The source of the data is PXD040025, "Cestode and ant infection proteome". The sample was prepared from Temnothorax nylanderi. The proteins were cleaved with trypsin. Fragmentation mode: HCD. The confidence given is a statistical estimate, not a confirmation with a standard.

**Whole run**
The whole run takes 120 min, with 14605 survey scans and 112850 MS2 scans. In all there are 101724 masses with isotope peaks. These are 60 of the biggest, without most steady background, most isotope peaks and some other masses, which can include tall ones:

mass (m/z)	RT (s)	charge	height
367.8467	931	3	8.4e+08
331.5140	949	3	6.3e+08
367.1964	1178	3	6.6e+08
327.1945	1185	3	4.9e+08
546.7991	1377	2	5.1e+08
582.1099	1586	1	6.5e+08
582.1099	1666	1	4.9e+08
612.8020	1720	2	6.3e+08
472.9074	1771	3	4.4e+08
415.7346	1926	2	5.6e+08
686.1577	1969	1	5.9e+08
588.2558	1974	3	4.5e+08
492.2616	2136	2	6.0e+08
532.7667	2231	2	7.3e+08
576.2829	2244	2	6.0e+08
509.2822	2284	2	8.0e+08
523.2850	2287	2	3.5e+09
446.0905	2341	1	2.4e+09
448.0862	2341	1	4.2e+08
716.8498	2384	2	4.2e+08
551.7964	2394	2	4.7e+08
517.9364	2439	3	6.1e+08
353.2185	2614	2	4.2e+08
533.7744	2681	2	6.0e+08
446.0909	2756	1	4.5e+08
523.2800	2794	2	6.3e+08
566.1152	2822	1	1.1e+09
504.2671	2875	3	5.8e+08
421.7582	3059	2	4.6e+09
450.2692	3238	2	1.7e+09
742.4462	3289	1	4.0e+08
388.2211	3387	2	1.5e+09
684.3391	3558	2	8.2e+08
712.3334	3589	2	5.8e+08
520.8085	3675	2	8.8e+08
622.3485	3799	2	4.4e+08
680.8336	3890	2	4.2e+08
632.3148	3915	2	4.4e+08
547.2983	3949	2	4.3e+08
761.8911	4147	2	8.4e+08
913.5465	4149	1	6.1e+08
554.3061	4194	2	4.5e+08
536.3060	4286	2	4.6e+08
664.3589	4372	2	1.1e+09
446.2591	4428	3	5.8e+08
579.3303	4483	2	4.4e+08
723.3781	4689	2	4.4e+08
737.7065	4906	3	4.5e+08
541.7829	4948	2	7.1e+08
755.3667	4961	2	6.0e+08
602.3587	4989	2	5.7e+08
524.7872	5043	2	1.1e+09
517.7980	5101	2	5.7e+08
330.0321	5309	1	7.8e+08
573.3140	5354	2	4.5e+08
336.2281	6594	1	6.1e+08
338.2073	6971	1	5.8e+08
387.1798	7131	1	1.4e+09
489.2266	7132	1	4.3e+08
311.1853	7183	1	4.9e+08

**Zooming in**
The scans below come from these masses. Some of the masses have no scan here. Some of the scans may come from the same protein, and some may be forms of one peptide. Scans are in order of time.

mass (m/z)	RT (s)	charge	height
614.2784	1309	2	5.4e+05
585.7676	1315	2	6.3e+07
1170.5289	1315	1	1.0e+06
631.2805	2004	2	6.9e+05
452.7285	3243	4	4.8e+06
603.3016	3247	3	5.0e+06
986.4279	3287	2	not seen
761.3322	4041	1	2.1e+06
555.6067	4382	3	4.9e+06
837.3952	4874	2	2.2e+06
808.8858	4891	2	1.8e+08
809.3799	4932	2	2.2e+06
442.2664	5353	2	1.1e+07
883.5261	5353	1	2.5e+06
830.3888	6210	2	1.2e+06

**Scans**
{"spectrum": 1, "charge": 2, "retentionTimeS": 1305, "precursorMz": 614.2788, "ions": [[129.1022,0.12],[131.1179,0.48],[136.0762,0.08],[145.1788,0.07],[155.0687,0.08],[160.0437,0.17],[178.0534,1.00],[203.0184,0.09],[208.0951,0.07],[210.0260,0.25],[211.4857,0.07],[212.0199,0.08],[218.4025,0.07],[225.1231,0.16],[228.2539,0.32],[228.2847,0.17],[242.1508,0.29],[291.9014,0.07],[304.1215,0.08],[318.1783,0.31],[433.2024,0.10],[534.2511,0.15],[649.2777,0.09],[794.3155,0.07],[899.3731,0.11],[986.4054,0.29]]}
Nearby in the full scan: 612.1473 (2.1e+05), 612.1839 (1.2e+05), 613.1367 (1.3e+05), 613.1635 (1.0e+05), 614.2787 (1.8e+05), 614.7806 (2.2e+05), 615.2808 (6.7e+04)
Assignment: LQSSYDTD[Carbamidomethyl]NK
Confidence: 35%
Close rivals: anything else, 65%
Source protein: Apolipophorins (DBV15_00558, A0A4S2KSG0, Temnothorax longispinosus), if the peptide is right
Annotated peaks: {"986.4054": "y8", "242.1508": "b2", "225.1231": "b2-NH3", "534.2511": "y4", "129.1022": "y1-H2O", "899.3731": "y7", "433.2024": "y3", "649.2777": "y5", "136.0762": "Imm-Y"}

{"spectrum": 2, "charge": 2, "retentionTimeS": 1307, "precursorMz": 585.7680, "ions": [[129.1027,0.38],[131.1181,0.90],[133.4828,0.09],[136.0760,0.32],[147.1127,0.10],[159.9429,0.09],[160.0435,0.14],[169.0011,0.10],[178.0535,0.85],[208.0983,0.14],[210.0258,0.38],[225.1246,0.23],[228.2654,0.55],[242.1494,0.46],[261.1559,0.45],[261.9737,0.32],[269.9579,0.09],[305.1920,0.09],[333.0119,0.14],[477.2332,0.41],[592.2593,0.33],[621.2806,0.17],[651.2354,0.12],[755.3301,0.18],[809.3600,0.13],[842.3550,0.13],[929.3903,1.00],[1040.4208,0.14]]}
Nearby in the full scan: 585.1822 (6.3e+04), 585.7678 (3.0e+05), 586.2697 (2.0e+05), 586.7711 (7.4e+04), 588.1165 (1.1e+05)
Assignment: LQSSYDTDNK
Confidence: 99%
Source protein: Apolipophorins (DBV15_00558, A0A4S2KSG0, Temnothorax longispinosus)
Annotated peaks: {"929.3903": "y8", "242.1494": "b2", "261.1559": "y2", "477.2332": "y4", "129.1027": "y1-H2O", "592.2593": "y5", "136.0760": "Imm-Y", "225.1246": "b2-NH3", "755.3301": "y6", "1040.4208": "y9-NH3", "842.3550": "y7", "147.1127": "y1"}

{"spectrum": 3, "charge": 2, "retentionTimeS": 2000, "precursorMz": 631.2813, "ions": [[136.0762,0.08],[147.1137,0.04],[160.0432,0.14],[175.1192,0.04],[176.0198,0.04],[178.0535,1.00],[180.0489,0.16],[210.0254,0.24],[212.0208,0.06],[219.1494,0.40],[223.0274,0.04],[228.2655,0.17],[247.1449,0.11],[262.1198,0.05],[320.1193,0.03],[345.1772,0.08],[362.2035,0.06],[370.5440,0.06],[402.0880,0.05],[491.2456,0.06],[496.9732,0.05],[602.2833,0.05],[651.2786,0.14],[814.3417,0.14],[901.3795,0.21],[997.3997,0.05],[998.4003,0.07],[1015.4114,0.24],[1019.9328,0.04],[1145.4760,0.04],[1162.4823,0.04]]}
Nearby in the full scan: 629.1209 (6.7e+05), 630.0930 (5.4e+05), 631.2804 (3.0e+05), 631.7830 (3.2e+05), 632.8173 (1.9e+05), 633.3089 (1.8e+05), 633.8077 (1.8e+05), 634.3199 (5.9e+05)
Assignment: VFNSYC[Carbamidomethyl]EQSK
Confidence: 99%
Source protein: Apolipophorins (DBV15_00558, A0A4S2KSG0, Temnothorax longispinosus)
Annotated peaks: {"219.1494": "a2", "1015.4114": "y8", "901.3795": "y7", "814.3417": "y6", "651.2786": "y5", "247.1449": "b2", "136.0762": "Imm-Y", "345.1772": "y3-NH3", "998.4003": "y8-NH3", "491.2456": "y4", "362.2035": "y3", "262.1198": "int FN", "997.3997": "y8-H2O", "1162.4823": "y9", "1145.4760": "y9-NH3", "147.1137": "y1"}

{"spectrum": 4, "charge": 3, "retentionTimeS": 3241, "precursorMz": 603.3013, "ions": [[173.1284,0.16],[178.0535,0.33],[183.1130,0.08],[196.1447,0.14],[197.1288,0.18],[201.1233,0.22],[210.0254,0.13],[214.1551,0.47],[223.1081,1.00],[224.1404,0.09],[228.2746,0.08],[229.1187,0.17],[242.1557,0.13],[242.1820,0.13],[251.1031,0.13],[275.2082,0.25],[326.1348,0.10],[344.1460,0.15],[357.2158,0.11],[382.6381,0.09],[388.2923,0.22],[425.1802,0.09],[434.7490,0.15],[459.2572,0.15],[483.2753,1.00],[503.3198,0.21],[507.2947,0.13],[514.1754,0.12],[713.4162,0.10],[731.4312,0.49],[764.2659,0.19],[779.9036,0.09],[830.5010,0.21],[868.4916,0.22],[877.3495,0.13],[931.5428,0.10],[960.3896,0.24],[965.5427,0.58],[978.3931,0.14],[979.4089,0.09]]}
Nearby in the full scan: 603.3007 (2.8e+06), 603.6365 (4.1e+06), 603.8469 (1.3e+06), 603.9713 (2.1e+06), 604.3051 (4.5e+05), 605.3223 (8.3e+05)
Assignment: SYM[Oxidation]NHDLTVEVDLKK
Confidence: 99%
Source protein: Apolipophorins (DBV15_00558, A0A4S2KSG0, Temnothorax longispinosus)
Annotated peaks: {"223.1081": "a2", "731.4312": "y6", "275.2082": "y2", "960.3896": "b8-H2O", "388.2923": "y3", "201.1233": "int TV", "830.5010": "y7", "503.3198": "y4", "764.2659": "b6", "229.1187": "int DL", "173.1284": "int TV-CO", "344.1460": "int EVD", "978.3931": "b8", "877.3495": "b7", "251.1031": "b2", "514.1754": "int M[Oxidation]NHD", "357.2158": "y6-H2O++", "931.5428": "y8", "326.1348": "int EVD-H2O", "713.4162": "y6-H2O", "382.6381": "b6++", "183.1130": "int TV-H2O"}
Apparently also in the isolation window: QIPPAQLPNTK/2 at m/z 603.85, with y4 459.2572, b5 507.2947, y8 868.4916, y9 965.5427

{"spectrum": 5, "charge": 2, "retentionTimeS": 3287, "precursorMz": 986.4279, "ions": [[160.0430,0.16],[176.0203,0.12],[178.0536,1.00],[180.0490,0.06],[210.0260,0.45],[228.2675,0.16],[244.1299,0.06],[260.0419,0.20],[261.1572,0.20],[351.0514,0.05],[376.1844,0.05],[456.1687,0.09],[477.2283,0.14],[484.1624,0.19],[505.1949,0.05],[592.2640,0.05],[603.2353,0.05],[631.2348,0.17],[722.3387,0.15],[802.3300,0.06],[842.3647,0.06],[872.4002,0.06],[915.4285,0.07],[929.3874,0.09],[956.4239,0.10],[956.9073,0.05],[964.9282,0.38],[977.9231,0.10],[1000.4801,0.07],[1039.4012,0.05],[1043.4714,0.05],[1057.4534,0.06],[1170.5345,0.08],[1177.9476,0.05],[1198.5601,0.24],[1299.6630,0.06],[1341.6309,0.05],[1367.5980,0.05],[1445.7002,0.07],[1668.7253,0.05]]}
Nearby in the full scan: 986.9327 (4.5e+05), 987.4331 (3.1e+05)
Relative to scan 2, this peptide measures about 801.32 Da heavier. Recurring here: that scan's y2, y4, y5, y7 and y8. Shifted by that mass: that scan's b2 to 1043.4714 (b8 here).
Assignment: DC[Carbamidomethyl]AHFK[Carbamyl]LQSSYDTDNK
Confidence: 90%
Source protein: Apolipophorins (DBV15_00558, A0A4S2KSG0, Temnothorax longispinosus)
Annotated peaks: {"261.1572": "y2", "484.1624": "b4", "631.2348": "b5", "477.2283": "y4", "977.9231": "parent-NH3++", "929.3874": "y8", "456.1687": "a4", "1170.5345": "y10", "915.4285": "b7", "244.1299": "y2-NH3", "802.3300": "b6", "842.3647": "y7", "1057.4534": "y9", "376.1844": "y3", "1341.6309": "y11", "1043.4714": "b8", "592.2640": "y5", "603.2353": "a5"}

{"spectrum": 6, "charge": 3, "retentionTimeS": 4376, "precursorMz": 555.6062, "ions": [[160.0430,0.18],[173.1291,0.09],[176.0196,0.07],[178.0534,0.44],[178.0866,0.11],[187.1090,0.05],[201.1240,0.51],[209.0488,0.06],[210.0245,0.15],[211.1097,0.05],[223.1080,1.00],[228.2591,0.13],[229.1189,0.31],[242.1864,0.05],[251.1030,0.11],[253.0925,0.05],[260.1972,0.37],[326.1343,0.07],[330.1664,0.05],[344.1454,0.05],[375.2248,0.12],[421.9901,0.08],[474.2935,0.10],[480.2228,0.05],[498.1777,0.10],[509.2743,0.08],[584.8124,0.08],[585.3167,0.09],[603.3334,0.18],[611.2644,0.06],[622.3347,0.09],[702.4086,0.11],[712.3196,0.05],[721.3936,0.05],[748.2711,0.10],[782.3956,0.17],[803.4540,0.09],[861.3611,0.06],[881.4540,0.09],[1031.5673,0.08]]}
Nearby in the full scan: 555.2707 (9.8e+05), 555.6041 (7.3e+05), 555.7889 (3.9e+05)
Assignment: SYMNHDLTVEVDLK with an M+1 precursor
Confidence: 99%
Source protein: Apolipophorins (DBV15_00558, A0A4S2KSG0, Temnothorax longispinosus)
Annotated peaks: {"223.1080": "a2", "201.1240": "int TV", "260.1972": "y2", "229.1189": "int DL", "603.3334": "y5", "375.2248": "y3", "251.1030": "b2", "702.4086": "y6", "748.2711": "b6", "474.2935": "y4", "498.1777": "int MNHD", "803.4540": "y7", "585.3167": "y5-H2O", "173.1291": "int TV-CO", "1031.5673": "y9", "584.8124": "y10++", "326.1343": "int EVD-H2O", "861.3611": "b7", "330.1664": "int DLT", "242.1864": "y2-H2O", "480.2228": "int NHDL", "253.0925": "int HD", "344.1454": "int EVD"}

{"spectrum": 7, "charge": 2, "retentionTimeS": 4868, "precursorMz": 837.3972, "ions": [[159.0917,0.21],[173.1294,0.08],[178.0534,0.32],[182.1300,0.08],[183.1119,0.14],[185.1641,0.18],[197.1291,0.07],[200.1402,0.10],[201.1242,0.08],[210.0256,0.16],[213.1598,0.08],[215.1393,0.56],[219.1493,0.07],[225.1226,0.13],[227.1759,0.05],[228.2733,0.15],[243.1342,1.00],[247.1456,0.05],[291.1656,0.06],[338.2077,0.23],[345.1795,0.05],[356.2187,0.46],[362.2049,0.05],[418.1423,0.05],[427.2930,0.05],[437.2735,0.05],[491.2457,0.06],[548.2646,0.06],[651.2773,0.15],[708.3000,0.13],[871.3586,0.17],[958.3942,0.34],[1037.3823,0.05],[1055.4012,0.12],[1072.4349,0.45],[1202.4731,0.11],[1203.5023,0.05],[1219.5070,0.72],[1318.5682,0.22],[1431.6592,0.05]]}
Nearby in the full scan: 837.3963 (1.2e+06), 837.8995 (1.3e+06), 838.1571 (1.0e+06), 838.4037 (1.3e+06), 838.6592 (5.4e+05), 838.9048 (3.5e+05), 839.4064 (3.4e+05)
Assignment: ELLVFNSYC[Carbamidomethyl]E[Carbamidomethyl]QSK
Confidence: 70%
Close rivals: anything else, 30%
Source protein: Apolipophorins (DBV15_00558, A0A4S2KSG0, Temnothorax longispinosus), if the peptide is right
Annotated peaks: {"243.1342": "b2", "1219.5070": "y9", "215.1393": "a2", "356.2187": "b3", "1072.4349": "y8", "958.3942": "y7", "338.2077": "b3-H2O", "1318.5682": "y10", "185.1641": "int LV-CO", "871.3586": "y6", "651.2773": "y10-NH3++", "225.1226": "b2-H2O", "708.3000": "y5", "1055.4012": "y8-NH3", "1202.4731": "y9-NH3", "213.1598": "int LV", "219.1493": "int VF-CO", "548.2646": "y4", "1431.6592": "y11", "362.2049": "y3", "437.2735": "b4-H2O", "227.1759": "int LL", "345.1795": "y3-NH3", "247.1456": "int VF"}

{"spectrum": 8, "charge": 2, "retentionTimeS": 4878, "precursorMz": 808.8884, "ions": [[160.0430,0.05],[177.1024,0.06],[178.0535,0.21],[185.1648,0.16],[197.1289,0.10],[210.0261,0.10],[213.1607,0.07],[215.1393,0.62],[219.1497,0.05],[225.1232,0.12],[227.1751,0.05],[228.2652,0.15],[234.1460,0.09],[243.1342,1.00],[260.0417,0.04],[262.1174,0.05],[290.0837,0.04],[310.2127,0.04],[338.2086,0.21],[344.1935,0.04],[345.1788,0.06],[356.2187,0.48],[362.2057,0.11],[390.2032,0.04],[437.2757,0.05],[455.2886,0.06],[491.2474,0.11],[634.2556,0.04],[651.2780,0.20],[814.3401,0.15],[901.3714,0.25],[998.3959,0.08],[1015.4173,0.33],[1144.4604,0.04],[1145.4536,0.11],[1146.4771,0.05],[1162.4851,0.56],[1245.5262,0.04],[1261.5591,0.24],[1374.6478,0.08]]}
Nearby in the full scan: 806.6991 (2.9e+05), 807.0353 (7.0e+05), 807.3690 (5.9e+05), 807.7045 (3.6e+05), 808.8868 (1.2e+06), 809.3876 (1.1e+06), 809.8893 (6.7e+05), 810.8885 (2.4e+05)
Against scan 3, this peptide measures about 355.21 Da heavier. The peaks in common include that scan's y3, y4, y5, y6, y7, y8 and y9.
Assignment: ELLVFNSYC[Carbamidomethyl]EQSK
Confidence: 99%
Source protein: Apolipophorins (DBV15_00558, A0A4S2KSG0, Temnothorax longispinosus)
Annotated peaks: {"243.1342": "b2", "215.1393": "a2", "1162.4851": "y9", "356.2187": "b3", "1015.4173": "y8", "901.3714": "y7", "1261.5591": "y10", "338.2086": "b3-H2O", "651.2780": "y5", "185.1648": "int LV-CO", "814.3401": "y6", "225.1232": "b2-H2O", "362.2057": "y3", "1145.4536": "y9-NH3", "491.2474": "y4", "234.1460": "y2", "998.3959": "y8-NH3", "1374.6478": "y11", "213.1607": "int LV", "455.2886": "b4", "345.1788": "y3-NH3", "437.2757": "b4-H2O", "227.1751": "int LL", "262.1174": "int FN", "634.2556": "y5-NH3", "290.0837": "int C[Carbamidomethyl]E", "344.1935": "y3-H2O", "1144.4604": "y9-H2O"}

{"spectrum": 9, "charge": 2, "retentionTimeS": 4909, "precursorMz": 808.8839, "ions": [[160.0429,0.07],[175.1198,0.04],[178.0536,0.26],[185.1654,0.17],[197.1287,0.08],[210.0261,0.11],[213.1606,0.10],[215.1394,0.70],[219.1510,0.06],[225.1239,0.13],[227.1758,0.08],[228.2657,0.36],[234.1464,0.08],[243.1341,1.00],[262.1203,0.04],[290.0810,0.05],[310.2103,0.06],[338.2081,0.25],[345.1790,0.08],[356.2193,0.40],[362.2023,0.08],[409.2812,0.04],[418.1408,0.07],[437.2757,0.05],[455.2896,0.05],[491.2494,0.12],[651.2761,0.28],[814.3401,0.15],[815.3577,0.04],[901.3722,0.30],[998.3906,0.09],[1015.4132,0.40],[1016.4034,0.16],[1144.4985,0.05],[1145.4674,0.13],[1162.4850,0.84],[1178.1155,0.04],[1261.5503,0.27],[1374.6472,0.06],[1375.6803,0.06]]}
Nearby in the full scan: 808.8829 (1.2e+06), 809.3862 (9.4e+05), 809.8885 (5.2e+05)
Same precursor as scan 8. The peaks in common include scan 8's y4, y5, y6, y7, y8, y9, y10 and y11.
Assignment: ELLVFNSYC[Carbamidomethyl]EQSK
Confidence: 99%
Source protein: Apolipophorins (DBV15_00558, A0A4S2KSG0, Temnothorax longispinosus)
Annotated peaks: {"243.1341": "b2", "1162.4850": "y9", "215.1394": "a2", "1015.4132": "y8", "356.2193": "b3", "901.3722": "y7", "651.2761": "y5", "1261.5503": "y10", "338.2081": "b3-H2O", "185.1654": "int LV-CO", "814.3401": "y6", "225.1239": "b2-H2O", "1145.4674": "y9-NH3", "491.2494": "y4", "213.1606": "int LV", "998.3906": "y8-NH3", "234.1464": "y2", "362.2023": "y3", "345.1790": "y3-NH3", "227.1758": "int LL", "418.1408": "int C[Carbamidomethyl]EQ", "1374.6472": "y11", "290.0810": "int C[Carbamidomethyl]E", "437.2757": "b4-H2O", "455.2896": "b4", "262.1203": "int FN"}

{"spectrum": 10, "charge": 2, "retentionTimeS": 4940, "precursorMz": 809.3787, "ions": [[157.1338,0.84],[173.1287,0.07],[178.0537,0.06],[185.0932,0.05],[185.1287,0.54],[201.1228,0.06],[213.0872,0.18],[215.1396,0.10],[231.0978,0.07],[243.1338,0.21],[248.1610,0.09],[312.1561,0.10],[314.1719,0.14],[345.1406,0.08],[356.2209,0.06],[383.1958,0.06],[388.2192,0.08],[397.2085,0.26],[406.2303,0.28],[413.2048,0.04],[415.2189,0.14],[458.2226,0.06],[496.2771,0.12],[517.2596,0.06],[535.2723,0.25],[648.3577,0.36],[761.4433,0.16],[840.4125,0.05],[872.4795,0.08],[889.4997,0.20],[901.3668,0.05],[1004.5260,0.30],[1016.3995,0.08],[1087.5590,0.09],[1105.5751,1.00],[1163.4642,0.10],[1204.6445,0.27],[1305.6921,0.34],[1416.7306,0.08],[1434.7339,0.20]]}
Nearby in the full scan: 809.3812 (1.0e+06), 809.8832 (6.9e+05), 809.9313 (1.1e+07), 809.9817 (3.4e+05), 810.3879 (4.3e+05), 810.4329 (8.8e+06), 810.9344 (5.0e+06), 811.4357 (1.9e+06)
Compared with scan 8, the neutral mass is about 0.98 Da heavier. The peaks in common include that scan's b2, b3 and y7. Shifted by that mass: that scan's y8 to 1016.3995, y9 to 1163.4642.
Assignment: ELLVFN[Deamidated]SYC[Carbamidomethyl]EQSK
Confidence: 75%
Close rivals: anything else, 25%
Source protein: Apolipophorins (DBV15_00558, A0A4S2KSG0, Temnothorax longispinosus), if the peptide is right
Annotated peaks: {"243.1338": "b2", "215.1396": "a2", "1163.4642": "y9", "1016.3995": "y8", "356.2209": "b3", "901.3668": "y7"}

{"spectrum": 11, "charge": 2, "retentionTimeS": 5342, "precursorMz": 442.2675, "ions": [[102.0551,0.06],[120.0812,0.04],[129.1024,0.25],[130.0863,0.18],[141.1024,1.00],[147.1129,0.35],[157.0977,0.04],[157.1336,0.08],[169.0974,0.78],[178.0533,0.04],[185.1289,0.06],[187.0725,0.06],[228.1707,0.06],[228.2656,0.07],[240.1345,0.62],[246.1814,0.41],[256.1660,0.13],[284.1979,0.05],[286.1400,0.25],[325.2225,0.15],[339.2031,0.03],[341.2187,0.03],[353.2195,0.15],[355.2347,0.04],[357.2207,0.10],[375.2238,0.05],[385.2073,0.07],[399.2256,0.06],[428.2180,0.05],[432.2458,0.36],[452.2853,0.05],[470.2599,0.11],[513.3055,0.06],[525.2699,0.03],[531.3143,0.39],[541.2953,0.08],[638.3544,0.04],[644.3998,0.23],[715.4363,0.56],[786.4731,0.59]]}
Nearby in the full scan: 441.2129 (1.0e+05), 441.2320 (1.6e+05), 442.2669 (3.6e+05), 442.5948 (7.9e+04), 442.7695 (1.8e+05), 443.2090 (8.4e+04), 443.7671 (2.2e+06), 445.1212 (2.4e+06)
Assignment: PAAIVGEVK
Confidence: 99%
Source protein: Apolipophorins (DBV15_00558, A0A4S2KSG0, Temnothorax longispinosus)
Annotated peaks: {"141.1024": "a2", "169.0974": "b2", "240.1345": "b3", "786.4731": "y8", "715.4363": "y7", "246.1814": "y2", "531.3143": "y5", "432.2458": "y4", "147.1129": "y1", "129.1024": "y1-H2O", "286.1400": "int VGE", "644.3998": "y6", "130.0863": "y1-NH3", "325.2225": "a4", "353.2195": "b4", "256.1660": "int AAI", "157.1336": "int AI-CO", "385.2073": "int VGEV", "399.2256": "int IVGE", "185.1289": "int AI", "187.0725": "int GE", "228.1707": "y2-H2O", "513.3055": "y5-H2O", "102.0551": "Imm-E", "375.2238": "y3", "452.2853": "b5", "284.1979": "int AIV", "355.2347": "int AAIV", "638.3544": "b7", "157.0977": "int VG", "341.2187": "int AIVG"}

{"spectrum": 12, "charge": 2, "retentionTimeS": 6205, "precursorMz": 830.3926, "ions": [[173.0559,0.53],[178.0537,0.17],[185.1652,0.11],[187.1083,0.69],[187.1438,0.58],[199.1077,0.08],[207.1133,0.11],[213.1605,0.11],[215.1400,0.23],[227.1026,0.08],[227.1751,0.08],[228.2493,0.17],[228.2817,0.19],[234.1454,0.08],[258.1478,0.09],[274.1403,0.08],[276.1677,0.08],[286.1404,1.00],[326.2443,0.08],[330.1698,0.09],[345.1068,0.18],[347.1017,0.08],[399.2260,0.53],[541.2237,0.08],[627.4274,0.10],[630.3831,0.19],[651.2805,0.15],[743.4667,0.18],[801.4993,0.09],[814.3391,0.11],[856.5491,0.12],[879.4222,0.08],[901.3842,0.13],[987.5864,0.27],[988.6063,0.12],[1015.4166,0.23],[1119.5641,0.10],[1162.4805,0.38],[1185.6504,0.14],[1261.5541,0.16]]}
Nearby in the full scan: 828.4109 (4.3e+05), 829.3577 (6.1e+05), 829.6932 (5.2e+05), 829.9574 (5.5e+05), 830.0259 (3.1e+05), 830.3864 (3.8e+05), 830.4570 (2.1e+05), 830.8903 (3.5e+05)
Compared with scan 8, the neutral mass is about 43.01 Da heavier. Recurring here: that scan's y2, y5, y6, y7, y8, y9 and y10. Shifted by that mass: that scan's b2 to 286.1404, b3 to 399.2260.
Assignment: [Carbamyl]-ELLVFNSYC[Carbamidomethyl]EQSK
Confidence: 90%
Source protein: Apolipophorins (DBV15_00558, A0A4S2KSG0, Temnothorax longispinosus)
Annotated peaks: {"286.1404": "b2", "173.0559": "b1", "399.2260": "b3", "1162.4805": "y9", "1015.4166": "y8", "1261.5541": "y10", "651.2805": "y5", "901.3842": "y7", "213.1605": "int LV", "185.1652": "int LV-CO", "814.3391": "y6", "258.1478": "a2", "234.1454": "y2", "227.1751": "int LL", "326.2443": "int LLV"}

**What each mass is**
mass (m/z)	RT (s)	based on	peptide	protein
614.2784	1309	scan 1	LQSSYDTD[Carbamidomethyl]NK (only a guess)	Apolipophorins (A0A4S2KSG0), if the peptide is right
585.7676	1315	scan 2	LQSSYDTDNK	Apolipophorins (A0A4S2KSG0)
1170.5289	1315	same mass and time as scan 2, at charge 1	LQSSYDTDNK	Apolipophorins (A0A4S2KSG0)
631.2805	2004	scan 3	VFNSYC[Carbamidomethyl]EQSK	Apolipophorins (A0A4S2KSG0)
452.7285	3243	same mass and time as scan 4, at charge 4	SYM[Oxidation]NHDLTVEVDLKK	Apolipophorins (A0A4S2KSG0)
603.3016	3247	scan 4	SYM[Oxidation]NHDLTVEVDLKK	Apolipophorins (A0A4S2KSG0)
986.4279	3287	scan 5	DC[Carbamidomethyl]AHFK[Carbamyl]LQSSYDTDNK	Apolipophorins (A0A4S2KSG0)
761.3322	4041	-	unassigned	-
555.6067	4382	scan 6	SYMNHDLTVEVDLK with an M+1 precursor	Apolipophorins (A0A4S2KSG0)
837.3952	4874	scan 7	ELLVFNSYC[Carbamidomethyl]E[Carbamidomethyl]QSK (uncertain)	Apolipophorins (A0A4S2KSG0), if the peptide is right
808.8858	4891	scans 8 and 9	ELLVFNSYC[Carbamidomethyl]EQSK	Apolipophorins (A0A4S2KSG0)
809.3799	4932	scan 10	ELLVFN[Deamidated]SYC[Carbamidomethyl]EQSK (uncertain)	Apolipophorins (A0A4S2KSG0), if the peptide is right
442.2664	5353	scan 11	PAAIVGEVK	Apolipophorins (A0A4S2KSG0)
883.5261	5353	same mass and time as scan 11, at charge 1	PAAIVGEVK	Apolipophorins (A0A4S2KSG0)
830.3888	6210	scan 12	[Carbamyl]-ELLVFNSYC[Carbamidomethyl]EQSK	Apolipophorins (A0A4S2KSG0)

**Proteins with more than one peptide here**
- Scans 2, 3, 4, 5, 6, 8, 9, 11 and 12: 7 peptides of Apolipophorins (DBV15_00558, A0A4S2KSG0, Temnothorax longispinosus). These scans cover residues 2097-2105 and 2110-2153 of its 3437 residues. Scans 1, 7 and 10 may belong here too.